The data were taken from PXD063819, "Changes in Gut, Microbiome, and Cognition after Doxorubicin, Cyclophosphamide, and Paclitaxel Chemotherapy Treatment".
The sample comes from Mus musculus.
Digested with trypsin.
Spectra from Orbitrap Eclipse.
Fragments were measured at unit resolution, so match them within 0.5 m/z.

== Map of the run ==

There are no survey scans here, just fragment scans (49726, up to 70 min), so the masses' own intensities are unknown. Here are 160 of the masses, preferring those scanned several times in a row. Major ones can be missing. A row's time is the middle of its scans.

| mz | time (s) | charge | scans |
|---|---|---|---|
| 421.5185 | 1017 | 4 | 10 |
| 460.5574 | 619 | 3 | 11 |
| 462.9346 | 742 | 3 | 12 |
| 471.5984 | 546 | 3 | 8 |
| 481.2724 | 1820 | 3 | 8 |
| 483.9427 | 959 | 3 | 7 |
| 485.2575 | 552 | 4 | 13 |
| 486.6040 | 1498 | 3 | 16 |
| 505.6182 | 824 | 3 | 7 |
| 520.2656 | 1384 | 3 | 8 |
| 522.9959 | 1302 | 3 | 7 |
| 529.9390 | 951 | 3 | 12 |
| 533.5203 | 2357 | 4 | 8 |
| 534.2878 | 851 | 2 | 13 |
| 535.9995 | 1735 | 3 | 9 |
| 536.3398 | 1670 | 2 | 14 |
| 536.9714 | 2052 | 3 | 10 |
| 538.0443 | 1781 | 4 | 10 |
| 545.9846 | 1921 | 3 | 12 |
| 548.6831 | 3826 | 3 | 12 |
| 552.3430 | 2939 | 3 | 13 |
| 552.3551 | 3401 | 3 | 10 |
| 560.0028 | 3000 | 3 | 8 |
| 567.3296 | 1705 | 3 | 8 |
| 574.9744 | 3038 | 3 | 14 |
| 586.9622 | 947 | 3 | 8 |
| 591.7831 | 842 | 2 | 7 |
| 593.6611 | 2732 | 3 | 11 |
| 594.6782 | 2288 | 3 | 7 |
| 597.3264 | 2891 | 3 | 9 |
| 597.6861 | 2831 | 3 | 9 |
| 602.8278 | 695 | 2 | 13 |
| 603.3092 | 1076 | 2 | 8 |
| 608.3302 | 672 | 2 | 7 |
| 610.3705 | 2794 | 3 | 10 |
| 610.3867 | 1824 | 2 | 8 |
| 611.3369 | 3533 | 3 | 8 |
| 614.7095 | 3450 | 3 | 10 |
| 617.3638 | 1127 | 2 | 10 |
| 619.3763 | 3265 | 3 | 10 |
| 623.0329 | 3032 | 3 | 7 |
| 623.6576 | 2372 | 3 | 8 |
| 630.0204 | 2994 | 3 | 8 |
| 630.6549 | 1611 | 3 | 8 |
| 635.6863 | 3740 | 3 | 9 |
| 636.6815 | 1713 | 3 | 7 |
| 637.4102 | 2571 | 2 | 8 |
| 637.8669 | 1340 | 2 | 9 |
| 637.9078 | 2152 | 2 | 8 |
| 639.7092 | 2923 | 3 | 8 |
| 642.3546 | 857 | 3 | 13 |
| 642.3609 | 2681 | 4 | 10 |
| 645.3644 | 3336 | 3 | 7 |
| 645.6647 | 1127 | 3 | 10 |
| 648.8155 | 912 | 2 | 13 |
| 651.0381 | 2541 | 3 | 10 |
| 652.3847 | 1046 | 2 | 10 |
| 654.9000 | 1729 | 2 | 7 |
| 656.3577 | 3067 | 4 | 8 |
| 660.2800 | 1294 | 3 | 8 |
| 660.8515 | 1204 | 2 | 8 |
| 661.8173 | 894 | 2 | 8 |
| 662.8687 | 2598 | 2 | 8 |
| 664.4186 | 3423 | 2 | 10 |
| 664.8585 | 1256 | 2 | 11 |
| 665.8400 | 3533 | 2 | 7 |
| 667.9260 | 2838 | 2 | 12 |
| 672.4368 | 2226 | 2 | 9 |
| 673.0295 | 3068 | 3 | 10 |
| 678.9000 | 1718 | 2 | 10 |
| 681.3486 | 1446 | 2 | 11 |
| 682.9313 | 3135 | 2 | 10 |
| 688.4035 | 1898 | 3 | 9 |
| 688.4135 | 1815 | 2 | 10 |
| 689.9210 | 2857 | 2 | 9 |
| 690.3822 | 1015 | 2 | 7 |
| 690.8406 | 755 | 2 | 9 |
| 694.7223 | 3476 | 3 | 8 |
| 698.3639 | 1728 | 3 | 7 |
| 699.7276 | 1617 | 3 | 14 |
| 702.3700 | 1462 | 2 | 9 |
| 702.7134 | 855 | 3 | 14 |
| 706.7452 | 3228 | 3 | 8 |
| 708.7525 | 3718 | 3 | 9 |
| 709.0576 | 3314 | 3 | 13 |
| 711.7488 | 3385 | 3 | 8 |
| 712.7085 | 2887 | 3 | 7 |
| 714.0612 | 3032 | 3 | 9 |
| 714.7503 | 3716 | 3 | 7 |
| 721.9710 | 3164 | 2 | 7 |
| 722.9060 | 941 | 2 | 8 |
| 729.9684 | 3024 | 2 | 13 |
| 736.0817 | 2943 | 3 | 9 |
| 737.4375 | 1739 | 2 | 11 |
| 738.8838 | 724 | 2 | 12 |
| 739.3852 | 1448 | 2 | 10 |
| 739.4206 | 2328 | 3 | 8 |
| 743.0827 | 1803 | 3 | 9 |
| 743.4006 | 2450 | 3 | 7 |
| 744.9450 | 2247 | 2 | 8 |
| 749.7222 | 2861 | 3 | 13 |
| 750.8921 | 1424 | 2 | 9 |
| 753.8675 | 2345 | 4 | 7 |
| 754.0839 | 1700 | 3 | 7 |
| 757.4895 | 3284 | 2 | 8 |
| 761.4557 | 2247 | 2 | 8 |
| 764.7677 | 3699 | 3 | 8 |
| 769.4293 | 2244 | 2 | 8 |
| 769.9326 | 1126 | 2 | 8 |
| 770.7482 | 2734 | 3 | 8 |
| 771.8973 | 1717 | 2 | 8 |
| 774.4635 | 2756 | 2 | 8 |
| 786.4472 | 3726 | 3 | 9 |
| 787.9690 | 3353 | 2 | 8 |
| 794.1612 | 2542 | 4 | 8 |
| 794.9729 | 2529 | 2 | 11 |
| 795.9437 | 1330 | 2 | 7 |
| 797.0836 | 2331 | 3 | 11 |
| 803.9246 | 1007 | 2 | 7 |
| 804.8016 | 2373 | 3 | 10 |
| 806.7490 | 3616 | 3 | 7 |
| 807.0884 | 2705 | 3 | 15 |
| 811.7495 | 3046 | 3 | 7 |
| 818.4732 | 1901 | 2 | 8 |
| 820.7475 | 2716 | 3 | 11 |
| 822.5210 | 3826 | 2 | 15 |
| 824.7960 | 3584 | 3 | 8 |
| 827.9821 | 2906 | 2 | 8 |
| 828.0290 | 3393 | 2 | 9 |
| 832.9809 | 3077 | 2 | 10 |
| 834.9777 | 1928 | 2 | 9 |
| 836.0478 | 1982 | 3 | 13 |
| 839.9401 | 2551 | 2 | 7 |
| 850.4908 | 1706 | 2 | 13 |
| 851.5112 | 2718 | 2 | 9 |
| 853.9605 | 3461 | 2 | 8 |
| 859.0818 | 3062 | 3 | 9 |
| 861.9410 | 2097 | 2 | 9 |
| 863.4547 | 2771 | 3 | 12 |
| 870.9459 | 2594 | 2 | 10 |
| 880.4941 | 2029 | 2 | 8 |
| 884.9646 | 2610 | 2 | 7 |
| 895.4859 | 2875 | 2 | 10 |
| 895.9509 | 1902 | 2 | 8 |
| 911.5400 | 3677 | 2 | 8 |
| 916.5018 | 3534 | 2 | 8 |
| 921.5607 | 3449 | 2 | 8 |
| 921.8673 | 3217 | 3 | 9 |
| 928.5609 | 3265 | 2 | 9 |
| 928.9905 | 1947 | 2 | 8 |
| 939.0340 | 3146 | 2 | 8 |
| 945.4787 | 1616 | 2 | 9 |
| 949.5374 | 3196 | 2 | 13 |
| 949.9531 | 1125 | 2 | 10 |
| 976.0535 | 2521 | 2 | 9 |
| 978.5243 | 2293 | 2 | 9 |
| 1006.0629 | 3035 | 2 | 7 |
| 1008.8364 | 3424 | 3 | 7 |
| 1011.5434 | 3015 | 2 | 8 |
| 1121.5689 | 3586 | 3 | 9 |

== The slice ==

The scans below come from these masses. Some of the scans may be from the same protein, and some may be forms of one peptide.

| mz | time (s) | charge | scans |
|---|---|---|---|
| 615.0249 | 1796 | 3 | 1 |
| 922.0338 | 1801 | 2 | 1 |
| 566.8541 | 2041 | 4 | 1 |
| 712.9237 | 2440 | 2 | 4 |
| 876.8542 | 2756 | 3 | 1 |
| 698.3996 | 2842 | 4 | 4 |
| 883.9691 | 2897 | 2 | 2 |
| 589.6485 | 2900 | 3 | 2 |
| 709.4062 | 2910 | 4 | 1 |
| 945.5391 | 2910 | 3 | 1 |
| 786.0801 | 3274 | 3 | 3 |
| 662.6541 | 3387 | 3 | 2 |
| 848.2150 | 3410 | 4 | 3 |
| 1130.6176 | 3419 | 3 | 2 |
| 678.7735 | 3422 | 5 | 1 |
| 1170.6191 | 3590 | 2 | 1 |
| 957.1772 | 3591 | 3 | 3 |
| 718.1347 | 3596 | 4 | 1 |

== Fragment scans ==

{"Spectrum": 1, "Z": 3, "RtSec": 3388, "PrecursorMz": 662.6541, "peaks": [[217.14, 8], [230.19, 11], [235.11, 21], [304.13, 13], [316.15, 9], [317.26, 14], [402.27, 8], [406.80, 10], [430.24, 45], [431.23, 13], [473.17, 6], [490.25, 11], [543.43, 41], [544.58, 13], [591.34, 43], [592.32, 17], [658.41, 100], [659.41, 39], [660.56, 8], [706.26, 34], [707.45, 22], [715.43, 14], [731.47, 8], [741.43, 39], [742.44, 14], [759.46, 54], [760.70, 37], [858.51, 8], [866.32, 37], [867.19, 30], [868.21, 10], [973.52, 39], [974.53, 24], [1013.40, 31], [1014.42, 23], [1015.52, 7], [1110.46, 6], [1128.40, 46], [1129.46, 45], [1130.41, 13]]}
Marked peaks:
304.13 → y2
490.25 → y3
591.34 → y4
706.26 → y5
866.32 → y6
1013.40 → y7
1128.40 → y8
317.26 → b1
430.24 → b2
543.43 → b3
658.41 → b4
759.46 → b5
858.51 → b6
973.52 → b7
473.17 → y3-NH3
1110.46 → y8-H2O
741.43 → b5-H2O
402.27 → a2
731.47 → a5
431.23 → b2 M+1
544.58 → b3 M+1
592.32 → y4 M+1
659.41 → b4 M+1
742.44 → b5-H2O M+1
974.53 → b7 M+1
1014.42 → y7 M+1
Putative peptide: [TMT6plex]-SLLDTVDFC[Carbamidomethyl]DTWER
Match probability: 0.99
Source protein: Aldo-keto reductase family 1 member C13 (Akr1c13, Q8VC28)

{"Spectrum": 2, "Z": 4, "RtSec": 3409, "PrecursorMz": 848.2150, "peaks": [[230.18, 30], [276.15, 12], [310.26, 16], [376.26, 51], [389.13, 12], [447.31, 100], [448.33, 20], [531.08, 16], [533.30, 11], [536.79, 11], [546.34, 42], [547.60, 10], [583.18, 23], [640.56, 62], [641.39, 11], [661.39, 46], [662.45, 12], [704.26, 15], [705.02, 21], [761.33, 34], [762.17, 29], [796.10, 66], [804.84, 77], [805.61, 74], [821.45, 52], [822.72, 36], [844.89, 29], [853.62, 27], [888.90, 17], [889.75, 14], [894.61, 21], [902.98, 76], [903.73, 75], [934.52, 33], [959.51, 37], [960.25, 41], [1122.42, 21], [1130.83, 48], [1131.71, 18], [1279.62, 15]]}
Marked peaks:
376.26 → y1
447.31 → y2
546.34 → y3
661.39 → y4
821.45 → y5
934.52 → y6
533.30 → b4^2+
583.18 → b5^2+
1279.62 → b6
640.56 → b6^2+
704.26 → b7^2+
761.33 → b8^2+
804.84 → b9^2+
853.62 → b10^2+
902.98 → b11^2+
959.51 → b12^2+
1130.83 → b15^2+
448.33 → y2 M+1
662.45 → y4 M+1
Putative peptide: [TMT6plex]-YK[TMT6plex]EWVDQNSPVLLNDPVLC[Carbamidomethyl]DVAK[TMT6plex]
Match probability: 0.99
Source protein: Aldo-keto reductase family 1 member C13 (Akr1c13, Q8VC28)

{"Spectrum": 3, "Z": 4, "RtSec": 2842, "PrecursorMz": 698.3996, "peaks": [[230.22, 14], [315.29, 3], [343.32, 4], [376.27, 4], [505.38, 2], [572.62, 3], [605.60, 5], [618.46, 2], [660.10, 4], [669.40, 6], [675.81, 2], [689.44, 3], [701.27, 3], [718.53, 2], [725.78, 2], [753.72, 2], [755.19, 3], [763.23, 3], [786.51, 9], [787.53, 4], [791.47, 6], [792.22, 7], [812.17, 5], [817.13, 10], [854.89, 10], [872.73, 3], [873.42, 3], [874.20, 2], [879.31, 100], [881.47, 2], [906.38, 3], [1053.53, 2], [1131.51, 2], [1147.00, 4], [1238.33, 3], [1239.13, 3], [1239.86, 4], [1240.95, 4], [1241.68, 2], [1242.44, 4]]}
Marked peaks:
376.27 → y1
505.38 → y2
618.46 → y3
786.51 → y5
572.62 → y6^2+
791.47 → y10^2+
817.13 → y16^3+
343.32 → b1
906.38 → b5
1053.53 → b6
315.29 → a1
787.53 → y5 M+1
Putative peptide: [TMT6plex]-LWC[Carbamidomethyl]GC[Carbamidomethyl]FRPELVK[TMT6plex]PALEK[TMT6plex]
Match probability: 0.99
Source protein: a variant or close relative of Aldo-keto reductase family 1 member C13 (Akr1c13, Q8VC28)

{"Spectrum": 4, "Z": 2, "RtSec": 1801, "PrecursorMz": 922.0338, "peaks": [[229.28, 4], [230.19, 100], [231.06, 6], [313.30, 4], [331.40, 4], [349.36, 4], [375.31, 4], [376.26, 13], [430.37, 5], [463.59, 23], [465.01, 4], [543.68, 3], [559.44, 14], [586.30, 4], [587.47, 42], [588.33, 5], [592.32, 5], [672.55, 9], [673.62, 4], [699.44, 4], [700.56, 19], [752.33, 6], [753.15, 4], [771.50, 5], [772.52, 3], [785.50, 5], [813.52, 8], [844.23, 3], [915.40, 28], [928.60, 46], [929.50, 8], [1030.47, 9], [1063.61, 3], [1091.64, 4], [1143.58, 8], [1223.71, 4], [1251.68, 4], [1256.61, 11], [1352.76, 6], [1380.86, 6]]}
Marked peaks:
376.26 → y1
592.32 → y3
752.33 → y4
915.40 → y5
1030.47 → y6
1143.58 → y7
1256.61 → y8
587.47 → b1
700.56 → b2
813.52 → b3
928.60 → b4
1091.64 → b5
1251.68 → b6
1380.86 → b7
559.44 → a1
672.55 → a2
785.50 → a3
1063.61 → a5
1223.71 → a6
1352.76 → a7
588.33 → b1 M+1
753.15 → y4 M+1
929.50 → b4 M+1
Putative peptide: [TMT6plex]-K[TMT6plex]LLDYC[Carbamidomethyl]ESK[TMT6plex]
Match probability: 0.99
Source protein: Aldo-keto reductase family 1 member C13 (Akr1c13, Q8VC28)

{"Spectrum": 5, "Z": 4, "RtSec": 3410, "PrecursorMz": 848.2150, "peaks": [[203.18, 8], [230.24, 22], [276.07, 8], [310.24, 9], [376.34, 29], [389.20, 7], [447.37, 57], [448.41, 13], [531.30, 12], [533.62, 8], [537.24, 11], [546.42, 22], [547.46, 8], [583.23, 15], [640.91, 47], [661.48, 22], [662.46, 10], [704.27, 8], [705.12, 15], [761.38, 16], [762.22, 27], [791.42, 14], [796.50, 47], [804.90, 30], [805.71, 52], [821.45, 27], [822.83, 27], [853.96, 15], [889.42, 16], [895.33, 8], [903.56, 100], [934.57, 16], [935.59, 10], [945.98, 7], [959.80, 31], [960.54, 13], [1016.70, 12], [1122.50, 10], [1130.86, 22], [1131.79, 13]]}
Same precursor as scan 2 and at about the same time. Recurring here: that scan's b12^2+, b15^2+, y1, y2, y3, y4, y5 and y6.
Marked peaks:
376.34 → y1
447.37 → y2
546.42 → y3
661.48 → y4
821.45 → y5
934.57 → y6
533.62 → b4^2+
583.23 → b5^2+
704.27 → b7^2+
761.38 → b8^2+
804.90 → b9^2+
959.80 → b12^2+
1130.86 → b15^2+
448.41 → y2 M+1
547.46 → y3 M+1
662.46 → y4 M+1
935.59 → y6 M+1
Putative peptide: [TMT6plex]-YK[TMT6plex]EWVDQNSPVLLNDPVLC[Carbamidomethyl]DVAK[TMT6plex]
Match probability: 0.99
Source protein: Aldo-keto reductase family 1 member C13 (Akr1c13, Q8VC28)

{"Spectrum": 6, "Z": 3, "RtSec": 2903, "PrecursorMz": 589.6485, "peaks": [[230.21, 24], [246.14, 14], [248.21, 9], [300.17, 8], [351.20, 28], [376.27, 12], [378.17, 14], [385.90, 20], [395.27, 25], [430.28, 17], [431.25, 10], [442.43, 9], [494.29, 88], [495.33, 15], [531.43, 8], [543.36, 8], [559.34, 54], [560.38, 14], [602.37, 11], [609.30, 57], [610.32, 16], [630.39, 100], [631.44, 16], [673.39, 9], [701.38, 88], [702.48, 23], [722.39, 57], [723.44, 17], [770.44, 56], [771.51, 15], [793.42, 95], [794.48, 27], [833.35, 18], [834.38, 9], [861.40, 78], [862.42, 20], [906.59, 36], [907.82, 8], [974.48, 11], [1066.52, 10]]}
Marked peaks:
395.27 → y3
494.29 → y4
609.30 → y5
722.39 → y6
793.42 → y7
906.59 → y8
1066.52 → y9
430.28 → b2
559.34 → b3
630.39 → b4
701.38 → b5
861.40 → b6
974.48 → b7
378.17 → y3-NH3
531.43 → a3
602.37 → a4
673.39 → a5
495.33 → y4 M+1
560.38 → b3 M+1
610.32 → y5 M+1
631.44 → b4 M+1
702.48 → b5 M+1
723.44 → y6 M+1
794.48 → y7 M+1
862.42 → b6 M+1
Putative peptide: [TMT6plex]-SLEAAC[Carbamidomethyl]LALDVGYR
Match probability: 0.99
Source protein: Aldo-keto reductase family 1 member C13 (Akr1c13, Q8VC28)

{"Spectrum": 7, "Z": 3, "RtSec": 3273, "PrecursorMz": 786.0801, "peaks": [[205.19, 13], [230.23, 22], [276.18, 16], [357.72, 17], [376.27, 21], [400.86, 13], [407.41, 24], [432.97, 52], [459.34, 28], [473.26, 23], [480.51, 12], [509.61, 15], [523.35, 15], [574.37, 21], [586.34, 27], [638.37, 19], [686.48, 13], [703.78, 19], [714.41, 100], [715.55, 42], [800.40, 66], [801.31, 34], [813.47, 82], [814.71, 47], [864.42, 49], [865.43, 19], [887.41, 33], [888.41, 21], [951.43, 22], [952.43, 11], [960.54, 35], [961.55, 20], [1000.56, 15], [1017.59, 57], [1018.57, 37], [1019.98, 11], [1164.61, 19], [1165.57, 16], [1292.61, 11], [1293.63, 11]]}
Marked peaks:
376.27 → y1
523.35 → y2
638.37 → y3
864.42 → y5
432.97 → y5^2+
951.43 → y6
473.26 → b2
586.34 → b3
714.41 → b4
357.72 → b4^2+
813.47 → b5
407.41 → b5^2+
960.54 → b6
1017.59 → b7
1164.61 → b8
1292.61 → b9
703.78 → b10^2+
1000.56 → b7-NH3
686.48 → a4
715.55 → b4 M+1
865.43 → y5 M+1
952.43 → y6 M+1
961.55 → b6 M+1
1018.57 → b7 M+1
1165.57 → b8 M+1
1293.63 → b9 M+1
Putative peptide: [TMT6plex]-ENLQVFGFQLSPEDM[Oxidation]K[TMT6plex]
Match probability: 0.99
Source protein: Aldo-keto reductase family 1 member C13 (Akr1c13, Q8VC28)

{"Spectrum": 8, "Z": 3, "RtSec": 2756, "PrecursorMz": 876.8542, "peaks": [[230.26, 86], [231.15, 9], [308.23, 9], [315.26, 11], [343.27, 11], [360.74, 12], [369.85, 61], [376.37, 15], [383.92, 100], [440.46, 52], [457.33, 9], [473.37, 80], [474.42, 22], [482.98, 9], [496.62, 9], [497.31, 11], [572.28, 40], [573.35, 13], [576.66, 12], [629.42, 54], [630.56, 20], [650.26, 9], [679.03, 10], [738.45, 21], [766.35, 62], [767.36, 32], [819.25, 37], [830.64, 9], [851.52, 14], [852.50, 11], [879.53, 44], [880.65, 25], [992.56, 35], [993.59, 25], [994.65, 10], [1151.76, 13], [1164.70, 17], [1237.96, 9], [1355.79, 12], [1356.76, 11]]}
Marked peaks:
376.37 → y1
473.37 → y2
830.64 → y3
1151.76 → y6
576.66 → y6^2+
1355.79 → y8
819.25 → y11^2+
343.27 → b1
457.33 → b2
572.28 → b3
629.42 → b4
766.35 → b5
383.92 → b5^2+
879.53 → b6
440.46 → b6^2+
992.56 → b7
315.26 → a1
738.45 → a5
851.52 → a6
474.42 → y2 M+1
573.35 → b3 M+1
630.56 → b4 M+1
767.36 → b5 M+1
880.65 → b6 M+1
1356.76 → y8 M+1
Putative peptide: [TMT6plex]-LNDGHLIPALGFGTYK[TMT6plex]PK[TMT6plex]
Match probability: 0.99
Source protein: Aldo-keto reductase family 1 member C13 (Akr1c13, Q8VC28)

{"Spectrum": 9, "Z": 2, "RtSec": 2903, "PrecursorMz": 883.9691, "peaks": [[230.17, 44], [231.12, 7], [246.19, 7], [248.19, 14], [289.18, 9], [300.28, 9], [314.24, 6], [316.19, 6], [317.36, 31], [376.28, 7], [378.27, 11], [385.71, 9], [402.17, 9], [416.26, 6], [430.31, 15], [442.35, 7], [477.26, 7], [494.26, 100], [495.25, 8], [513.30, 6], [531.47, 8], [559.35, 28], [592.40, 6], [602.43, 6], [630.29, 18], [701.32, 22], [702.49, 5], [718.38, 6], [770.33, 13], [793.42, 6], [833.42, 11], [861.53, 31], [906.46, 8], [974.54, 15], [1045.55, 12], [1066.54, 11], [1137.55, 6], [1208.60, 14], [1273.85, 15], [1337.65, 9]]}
The same neutral mass as scan 6, in a different charge state and at about the same time. Shared peaks include scan 6's b4, b5, b6, b7, y4, y7, y8 and y9.
Marked peaks:
494.26 → y4
793.42 → y7
906.46 → y8
1066.54 → y9
1137.55 → y10
1208.60 → y11
1337.65 → y12
317.36 → b1
430.31 → b2
559.35 → b3
630.29 → b4
701.32 → b5
861.53 → b6
974.54 → b7
1045.55 → b8
1273.85 → b10
378.27 → y3-NH3
477.26 → y4-NH3
592.40 → y5-NH3
289.18 → a1
402.17 → a2
531.47 → a3
602.43 → a4
833.42 → a6
495.25 → y4 M+1
702.49 → b5 M+1
Putative peptide: [TMT6plex]-SLEAAC[Carbamidomethyl]LALDVGYR
Match probability: 0.99
Source protein: Aldo-keto reductase family 1 member C13 (Akr1c13, Q8VC28)

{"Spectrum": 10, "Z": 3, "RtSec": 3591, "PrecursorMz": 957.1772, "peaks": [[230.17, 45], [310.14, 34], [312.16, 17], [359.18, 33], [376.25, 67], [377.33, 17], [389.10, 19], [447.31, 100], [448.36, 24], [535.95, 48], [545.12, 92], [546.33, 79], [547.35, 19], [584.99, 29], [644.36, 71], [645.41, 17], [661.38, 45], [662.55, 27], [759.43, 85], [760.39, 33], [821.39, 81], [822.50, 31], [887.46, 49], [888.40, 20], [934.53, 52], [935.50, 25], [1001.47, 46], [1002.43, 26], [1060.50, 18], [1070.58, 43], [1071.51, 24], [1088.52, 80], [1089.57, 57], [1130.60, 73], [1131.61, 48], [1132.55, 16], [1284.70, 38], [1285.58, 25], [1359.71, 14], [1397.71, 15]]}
Relative to scan 2, this peptide measures about 520.32 Da lighter. Recurring here: that scan's y1, y2, y3, y4, y5 and y6. Shifted by that mass: scan 2's b6 to 759.43 (b4 here).
Marked peaks:
376.25 → y1
447.31 → y2
546.33 → y3
661.38 → y4
821.39 → y5
934.53 → y6
1130.60 → y8
1359.71 → y10
359.18 → b1
644.36 → b3
759.43 → b4
887.46 → b5
1001.47 → b6
1088.52 → b7
1284.70 → b9
1397.71 → b10
1060.50 → a7
377.33 → y1 M+1
448.36 → y2 M+1
547.35 → y3 M+1
645.41 → b3 M+1
760.39 → b4 M+1
822.50 → y5 M+1
888.40 → b5 M+1
935.50 → y6 M+1
1002.43 → b6 M+1
1089.57 → b7 M+1
1131.61 → y8 M+1
1285.58 → b9 M+1
Putative peptide: [TMT6plex]-EWVDQNSPVLLNDPVLC[Carbamidomethyl]DVAK[TMT6plex]
Match probability: 0.99
Source protein: Aldo-keto reductase family 1 member C13 (Akr1c13, Q8VC28)

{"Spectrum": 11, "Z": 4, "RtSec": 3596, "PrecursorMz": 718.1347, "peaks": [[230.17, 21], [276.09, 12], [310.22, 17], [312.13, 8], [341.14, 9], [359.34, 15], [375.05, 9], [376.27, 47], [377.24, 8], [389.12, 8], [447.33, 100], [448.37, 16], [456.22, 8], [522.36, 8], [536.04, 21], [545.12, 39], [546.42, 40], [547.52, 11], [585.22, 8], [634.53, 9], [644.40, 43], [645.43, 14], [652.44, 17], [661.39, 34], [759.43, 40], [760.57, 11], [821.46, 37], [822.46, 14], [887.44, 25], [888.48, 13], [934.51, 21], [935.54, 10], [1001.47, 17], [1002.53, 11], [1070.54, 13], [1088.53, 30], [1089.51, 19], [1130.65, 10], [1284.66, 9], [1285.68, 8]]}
The same neutral mass as scan 10, at another charge and at about the same time. Recurring here: scan 10's b9, y1, y2, y3, y4, y5, y6 and y8.
Marked peaks:
376.27 → y1
447.33 → y2
546.42 → y3
661.39 → y4
821.46 → y5
934.51 → y6
1130.65 → y8
644.40 → b3
759.43 → b4
887.44 → b5
1001.47 → b6
1088.53 → b7
1284.66 → b9
1070.54 → b7-H2O
359.34 → b1 or y1-NH3
545.12 → b2 or b7^2+
377.24 → y1 M+1
448.37 → y2 M+1
547.52 → y3 M+1
645.43 → b3 M+1
760.57 → b4 M+1
822.46 → y5 M+1
888.48 → b5 M+1
935.54 → y6 M+1
1002.53 → b6 M+1
1089.51 → b7 M+1
1285.68 → b9 M+1
Putative peptide: [TMT6plex]-EWVDQNSPVLLNDPVLC[Carbamidomethyl]DVAK[TMT6plex]
Match probability: 0.99
Source protein: Aldo-keto reductase family 1 member C13 (Akr1c13, Q8VC28)

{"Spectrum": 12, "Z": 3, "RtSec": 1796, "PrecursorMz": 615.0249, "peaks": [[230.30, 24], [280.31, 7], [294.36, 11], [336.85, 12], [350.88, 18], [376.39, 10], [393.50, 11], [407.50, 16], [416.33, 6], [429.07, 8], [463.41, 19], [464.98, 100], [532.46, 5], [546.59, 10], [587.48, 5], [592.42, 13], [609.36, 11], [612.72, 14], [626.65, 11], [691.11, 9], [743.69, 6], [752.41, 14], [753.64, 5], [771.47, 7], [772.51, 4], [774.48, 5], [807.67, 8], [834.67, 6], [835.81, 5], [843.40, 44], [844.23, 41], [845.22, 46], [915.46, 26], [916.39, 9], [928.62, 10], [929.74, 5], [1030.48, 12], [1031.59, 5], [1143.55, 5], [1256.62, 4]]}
Same neutral mass as scan 4, in a different charge state and at about the same time. Shared peaks include scan 4's b4, y1, y3, y4, y5, y6, y7 and y8.
Marked peaks:
376.39 → y1
463.41 → y2
592.42 → y3
752.41 → y4
915.46 → y5
1030.48 → y6
1143.55 → y7
1256.62 → y8
587.48 → b1
294.36 → b1^2+
350.88 → b2^2+
407.50 → b3^2+
928.62 → b4
464.98 → b4^2+
546.59 → b5^2+
626.65 → b6^2+
691.11 → b7^2+
609.36 → precursor-H2O^3+
916.39 → y5 M+1
929.74 → b4 M+1
1031.59 → y6 M+1
Putative peptide: [TMT6plex]-K[TMT6plex]LLDYC[Carbamidomethyl]ESK[TMT6plex]
Match probability: 0.99
Source protein: Aldo-keto reductase family 1 member C13 (Akr1c13, Q8VC28)

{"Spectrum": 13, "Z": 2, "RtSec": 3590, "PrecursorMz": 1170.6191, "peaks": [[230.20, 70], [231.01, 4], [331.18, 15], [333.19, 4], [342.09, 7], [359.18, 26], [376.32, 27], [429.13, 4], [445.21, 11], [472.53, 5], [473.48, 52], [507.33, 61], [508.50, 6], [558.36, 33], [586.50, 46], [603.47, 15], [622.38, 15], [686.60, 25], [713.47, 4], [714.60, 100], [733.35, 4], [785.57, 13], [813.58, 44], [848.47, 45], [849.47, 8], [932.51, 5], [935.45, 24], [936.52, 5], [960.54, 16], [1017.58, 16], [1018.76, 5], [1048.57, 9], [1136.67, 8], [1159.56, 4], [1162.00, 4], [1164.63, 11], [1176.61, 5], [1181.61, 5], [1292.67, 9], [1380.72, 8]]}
Against scan 7, this peptide measures about 15.99 Da lighter. Recurring here: scan 7's b3, b4, b5, b6, b7, b8, b9 and y1. Shifted by that mass: that scan's y2 to 507.33, y3 to 622.38, y5 to 848.47, y6 to 935.45.
Marked peaks:
376.32 → y1
507.33 → y2
622.38 → y3
848.47 → y5
935.45 → y6
1048.57 → y7
1176.61 → y8
1380.72 → y10
359.18 → b1
586.50 → b3
714.60 → b4
813.58 → b5
960.54 → b6
1017.58 → b7
1164.63 → b8
1292.67 → b9
733.35 → y4-H2O
1159.56 → y8-NH3
331.18 → a1
445.21 → a2
558.36 → a3
785.57 → a5
932.51 → a6
1136.67 → a8
508.50 → y2 M+1
849.47 → y5 M+1
936.52 → y6 M+1
1018.76 → b7 M+1
Putative peptide: [TMT6plex]-ENLQVFGFQLSPEDMK[TMT6plex]
Match probability: 0.99
Source protein: Aldo-keto reductase family 1 member C13 (Akr1c13, Q8VC28)

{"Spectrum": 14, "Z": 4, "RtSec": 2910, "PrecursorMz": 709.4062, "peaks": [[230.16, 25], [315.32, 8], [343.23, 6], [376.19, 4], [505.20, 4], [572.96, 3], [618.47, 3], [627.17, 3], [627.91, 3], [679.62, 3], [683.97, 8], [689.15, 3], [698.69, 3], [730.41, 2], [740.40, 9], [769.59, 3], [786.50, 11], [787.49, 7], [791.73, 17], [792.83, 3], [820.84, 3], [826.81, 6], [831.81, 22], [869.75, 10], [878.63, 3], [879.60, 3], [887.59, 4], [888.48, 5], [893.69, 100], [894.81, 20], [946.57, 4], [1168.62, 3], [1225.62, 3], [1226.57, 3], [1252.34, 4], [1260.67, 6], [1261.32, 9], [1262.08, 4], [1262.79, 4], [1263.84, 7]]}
Marked peaks:
376.19 → y1
505.20 → y2
618.47 → y3
786.50 → y5
791.73 → y10^2+
869.75 → y11^2+
831.81 → y16^3+
343.23 → b1
740.40 → b9^2+
315.32 → a1
787.49 → y5 M+1
Putative peptide: [TMT6plex]-LWC[Carbamidomethyl]TC[Carbamidomethyl]FRPELVK[TMT6plex]PALEK[TMT6plex]
Match probability: 0.99
Source protein: Aldo-keto reductase family 1 member C13 (Akr1c13, Q8VC28)

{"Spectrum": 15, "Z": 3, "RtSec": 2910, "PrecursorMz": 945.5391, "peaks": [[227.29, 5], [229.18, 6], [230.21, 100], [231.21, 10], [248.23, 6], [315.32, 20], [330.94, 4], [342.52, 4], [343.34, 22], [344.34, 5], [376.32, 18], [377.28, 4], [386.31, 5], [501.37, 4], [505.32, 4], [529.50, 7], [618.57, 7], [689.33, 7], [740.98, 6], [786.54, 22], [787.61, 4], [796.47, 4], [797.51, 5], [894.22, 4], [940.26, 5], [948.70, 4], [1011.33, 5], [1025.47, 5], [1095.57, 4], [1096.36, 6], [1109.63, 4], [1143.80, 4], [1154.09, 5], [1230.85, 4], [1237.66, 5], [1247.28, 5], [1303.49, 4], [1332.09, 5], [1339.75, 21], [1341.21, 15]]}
Same neutral mass as scan 14, at another charge and at about the same time. The peaks in common include that scan's b1, y1, y2, y3 and y5.
Marked peaks:
376.32 → y1
505.32 → y2
618.57 → y3
786.54 → y5
1143.80 → y6
343.34 → b1
529.50 → b2
315.32 → a1
501.37 → a2
377.28 → y1 M+1
787.61 → y5 M+1
Putative peptide: [TMT6plex]-LWC[Carbamidomethyl]TC[Carbamidomethyl]FRPELVK[TMT6plex]PALEK[TMT6plex]
Match probability: 0.99
Source protein: Aldo-keto reductase family 1 member C13 (Akr1c13, Q8VC28)

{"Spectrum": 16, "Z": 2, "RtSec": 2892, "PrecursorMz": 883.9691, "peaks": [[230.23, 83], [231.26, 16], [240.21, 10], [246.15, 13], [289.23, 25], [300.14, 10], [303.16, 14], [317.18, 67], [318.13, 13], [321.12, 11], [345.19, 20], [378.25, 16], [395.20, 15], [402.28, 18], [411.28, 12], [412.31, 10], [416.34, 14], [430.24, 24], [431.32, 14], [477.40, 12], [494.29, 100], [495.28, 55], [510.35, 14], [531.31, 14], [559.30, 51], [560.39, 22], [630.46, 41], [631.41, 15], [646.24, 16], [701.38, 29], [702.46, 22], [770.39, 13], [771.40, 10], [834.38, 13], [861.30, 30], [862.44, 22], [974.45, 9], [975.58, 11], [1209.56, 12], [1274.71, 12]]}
The same precursor as scan 9 and at about the same time. Shared peaks include scan 9's b1, b2, b3, b4, b5, b6, b7 and y4.
Marked peaks:
395.20 → y3
494.29 → y4
317.18 → b1
430.24 → b2
559.30 → b3
630.46 → b4
701.38 → b5
861.30 → b6
974.45 → b7
321.12 → y2-NH3
378.25 → y3-NH3
289.23 → a1
402.28 → a2
531.31 → a3
560.39 → b3 M+1
631.41 → b4 M+1
862.44 → b6 M+1
Putative peptide: [TMT6plex]-SLEAAC[Carbamidomethyl]LALDVGYR
Match probability: 0.99
Source protein: Aldo-keto reductase family 1 member C13 (Akr1c13, Q8VC28)

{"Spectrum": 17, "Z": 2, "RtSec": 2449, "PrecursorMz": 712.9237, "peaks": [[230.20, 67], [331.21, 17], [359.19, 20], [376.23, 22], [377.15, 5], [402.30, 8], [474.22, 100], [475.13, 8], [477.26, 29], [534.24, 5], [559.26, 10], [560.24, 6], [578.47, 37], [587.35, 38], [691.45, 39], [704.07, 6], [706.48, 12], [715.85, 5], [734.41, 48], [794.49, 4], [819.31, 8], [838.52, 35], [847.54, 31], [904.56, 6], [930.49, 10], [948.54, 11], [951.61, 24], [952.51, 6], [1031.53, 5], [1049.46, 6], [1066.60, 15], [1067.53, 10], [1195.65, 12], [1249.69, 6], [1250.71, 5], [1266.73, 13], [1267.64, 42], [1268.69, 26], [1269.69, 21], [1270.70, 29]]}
Marked peaks:
376.23 → y1
477.26 → y2
578.47 → y3
691.45 → y4
838.52 → y5
951.61 → y6
1066.60 → y7
359.19 → b1
474.22 → b2
587.35 → b3
734.41 → b4
847.54 → b5
948.54 → b6
930.49 → b6-H2O
1031.53 → b7-H2O
331.21 → a1
559.26 → a3
706.48 → a4
704.07 → precursor-H2O^2+
377.15 → y1 M+1
475.13 → b2 M+1
952.51 → y6 M+1
1067.53 → y7 M+1
Putative peptide: [TMT6plex]-EDLFITTK[TMT6plex]
Match probability: 0.50
Alternatives: [TMT6plex]-EDIFLTTK[TMT6plex] 0.50
Mass alone cannot separate the I and L versions.
Source protein: Aldo-keto reductase family 1 member C13 (Akr1c13, Q8VC28)

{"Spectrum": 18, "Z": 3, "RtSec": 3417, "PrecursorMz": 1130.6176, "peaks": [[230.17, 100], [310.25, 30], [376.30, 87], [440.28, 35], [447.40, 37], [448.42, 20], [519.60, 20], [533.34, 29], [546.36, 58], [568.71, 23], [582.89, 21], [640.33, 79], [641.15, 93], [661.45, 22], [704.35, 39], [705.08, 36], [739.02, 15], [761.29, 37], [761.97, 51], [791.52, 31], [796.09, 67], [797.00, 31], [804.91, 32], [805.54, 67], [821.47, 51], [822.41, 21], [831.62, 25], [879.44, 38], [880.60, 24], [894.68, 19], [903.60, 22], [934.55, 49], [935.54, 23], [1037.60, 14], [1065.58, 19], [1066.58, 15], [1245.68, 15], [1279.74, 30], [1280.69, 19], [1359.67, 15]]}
Same neutral mass as scan 2, at another charge and at about the same time. Shared peaks include that scan's b8^2+, b9^2+, y1, y2, y3, y4, y5 and y6.
Marked peaks:
376.30 → y1
447.40 → y2
546.36 → y3
661.45 → y4
821.47 → y5
934.55 → y6
1245.68 → y9
1359.67 → y10
879.44 → b3
440.28 → b3^2+
1065.58 → b4
533.34 → b4^2+
582.89 → b5^2+
1279.74 → b6
640.33 → b6^2+
704.35 → b7^2+
761.29 → b8^2+
804.91 → b9^2+
1037.60 → a4
822.41 → y5 M+1
880.60 → b3 M+1
935.54 → y6 M+1
1066.58 → b4 M+1
1280.69 → b6 M+1
Putative peptide: [TMT6plex]-YK[TMT6plex]EWVDQNSPVLLNDPVLC[Carbamidomethyl]DVAK[TMT6plex]
Match probability: 0.99
Source protein: Aldo-keto reductase family 1 member C13 (Akr1c13, Q8VC28)

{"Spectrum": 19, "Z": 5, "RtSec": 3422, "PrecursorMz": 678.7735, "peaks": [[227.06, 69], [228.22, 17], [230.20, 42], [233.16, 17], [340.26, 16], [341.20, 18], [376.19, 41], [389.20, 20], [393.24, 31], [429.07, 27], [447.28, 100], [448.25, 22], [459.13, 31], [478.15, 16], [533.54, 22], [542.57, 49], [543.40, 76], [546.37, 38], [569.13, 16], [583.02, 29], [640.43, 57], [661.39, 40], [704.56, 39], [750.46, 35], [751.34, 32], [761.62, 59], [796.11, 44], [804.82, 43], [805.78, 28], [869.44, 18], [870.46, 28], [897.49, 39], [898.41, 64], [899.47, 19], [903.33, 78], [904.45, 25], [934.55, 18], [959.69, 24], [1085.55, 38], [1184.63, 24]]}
Same neutral mass as scan 18, at another charge and at about the same time. Shared peaks include that scan's b7^2+, b8^2+, b9^2+, y1, y2, y3, y4 and y6.
Marked peaks:
376.19 → y1
447.28 → y2
546.37 → y3
661.39 → y4
934.55 → y6
393.24 → b1
750.46 → b2
533.54 → b4^2+
583.02 → b5^2+
640.43 → b6^2+
704.56 → b7^2+
761.62 → b8^2+
804.82 → b9^2+
903.33 → b11^2+
959.69 → b12^2+
448.25 → y2 M+1
Putative peptide: [TMT6plex]-YK[TMT6plex]EWVDQNSPVLLNDPVLC[Carbamidomethyl]DVAK[TMT6plex]
Match probability: 0.99
Source protein: Aldo-keto reductase family 1 member C13 (Akr1c13, Q8VC28)

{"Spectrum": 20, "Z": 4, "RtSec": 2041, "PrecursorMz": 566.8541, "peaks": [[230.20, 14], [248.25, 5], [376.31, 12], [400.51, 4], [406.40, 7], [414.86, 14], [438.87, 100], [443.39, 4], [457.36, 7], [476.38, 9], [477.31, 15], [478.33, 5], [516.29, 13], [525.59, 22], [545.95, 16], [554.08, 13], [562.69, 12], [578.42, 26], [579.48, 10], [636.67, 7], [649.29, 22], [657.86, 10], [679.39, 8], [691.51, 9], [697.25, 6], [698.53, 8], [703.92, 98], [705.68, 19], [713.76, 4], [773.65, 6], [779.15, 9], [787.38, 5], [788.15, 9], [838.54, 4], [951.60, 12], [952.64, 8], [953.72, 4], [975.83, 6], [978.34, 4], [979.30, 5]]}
Marked peaks:
376.31 → y1
477.31 → y2
578.42 → y3
691.51 → y4
838.54 → y5
951.60 → y6
457.36 → b3
657.86 → b8^2+
438.87 → b8^3+
787.38 → b10^2+
476.38 → y6^2+ or b9^3+
525.59 → b10^3+ or y7-NH3^2+
562.69 → precursor-H2O^4+
478.33 → y2 M+1
579.48 → y3 M+1
952.64 → y6 M+1
Putative peptide: [TMT6plex]-AGVVK[TMT6plex]REDLFITTK[TMT6plex]
Match probability: 0.99
Source protein: Aldo-keto reductase family 1 member C13 (Akr1c13, Q8VC28)

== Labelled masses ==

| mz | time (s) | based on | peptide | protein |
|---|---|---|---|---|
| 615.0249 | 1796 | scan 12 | [TMT6plex]-K[TMT6plex]LLDYC[Carbamidomethyl]ESK[TMT6plex] | Akr1c13 |
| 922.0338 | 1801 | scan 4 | [TMT6plex]-K[TMT6plex]LLDYC[Carbamidomethyl]ESK[TMT6plex] | Akr1c13 |
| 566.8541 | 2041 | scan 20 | [TMT6plex]-AGVVK[TMT6plex]REDLFITTK[TMT6plex] | Akr1c13 |
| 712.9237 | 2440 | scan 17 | [TMT6plex]-EDLFITTK[TMT6plex] (I or L uncertain) | Akr1c13 |
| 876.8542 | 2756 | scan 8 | [TMT6plex]-LNDGHLIPALGFGTYK[TMT6plex]PK[TMT6plex] | Akr1c13 |
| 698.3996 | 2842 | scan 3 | [TMT6plex]-LWC[Carbamidomethyl]GC[Carbamidomethyl]FRPELVK[TMT6plex]PALEK[TMT6plex] | a variant or close relative of Akr1c13 |
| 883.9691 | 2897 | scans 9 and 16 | [TMT6plex]-SLEAAC[Carbamidomethyl]LALDVGYR | Akr1c13 |
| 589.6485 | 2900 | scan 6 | [TMT6plex]-SLEAAC[Carbamidomethyl]LALDVGYR | Akr1c13 |
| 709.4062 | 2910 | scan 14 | [TMT6plex]-LWC[Carbamidomethyl]TC[Carbamidomethyl]FRPELVK[TMT6plex]PALEK[TMT6plex] | Akr1c13 |
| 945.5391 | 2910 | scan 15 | [TMT6plex]-LWC[Carbamidomethyl]TC[Carbamidomethyl]FRPELVK[TMT6plex]PALEK[TMT6plex] | Akr1c13 |
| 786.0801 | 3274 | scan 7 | [TMT6plex]-ENLQVFGFQLSPEDM[Oxidation]K[TMT6plex] | Akr1c13 |
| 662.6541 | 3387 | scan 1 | [TMT6plex]-SLLDTVDFC[Carbamidomethyl]DTWER | Akr1c13 |
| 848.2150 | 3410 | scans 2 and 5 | [TMT6plex]-YK[TMT6plex]EWVDQNSPVLLNDPVLC[Carbamidomethyl]DVAK[TMT6plex] | Akr1c13 |
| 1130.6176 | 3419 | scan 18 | [TMT6plex]-YK[TMT6plex]EWVDQNSPVLLNDPVLC[Carbamidomethyl]DVAK[TMT6plex] | Akr1c13 |
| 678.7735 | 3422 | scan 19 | [TMT6plex]-YK[TMT6plex]EWVDQNSPVLLNDPVLC[Carbamidomethyl]DVAK[TMT6plex] | Akr1c13 |
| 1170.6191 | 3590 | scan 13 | [TMT6plex]-ENLQVFGFQLSPEDMK[TMT6plex] | Akr1c13 |
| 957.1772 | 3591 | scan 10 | [TMT6plex]-EWVDQNSPVLLNDPVLC[Carbamidomethyl]DVAK[TMT6plex] | Akr1c13 |
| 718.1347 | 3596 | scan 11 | [TMT6plex]-EWVDQNSPVLLNDPVLC[Carbamidomethyl]DVAK[TMT6plex] | Akr1c13 |

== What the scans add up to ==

- Scans 1, 2, 3, 4, 5, 6, 7, 8, 9, 10, 11, 12, 13, 14, 15, 16, 17, 18, 19 and 20: 11 peptides of Aldo-keto reductase family 1 member C13 (Akr1c13, Q8VC28) or of its close relatives.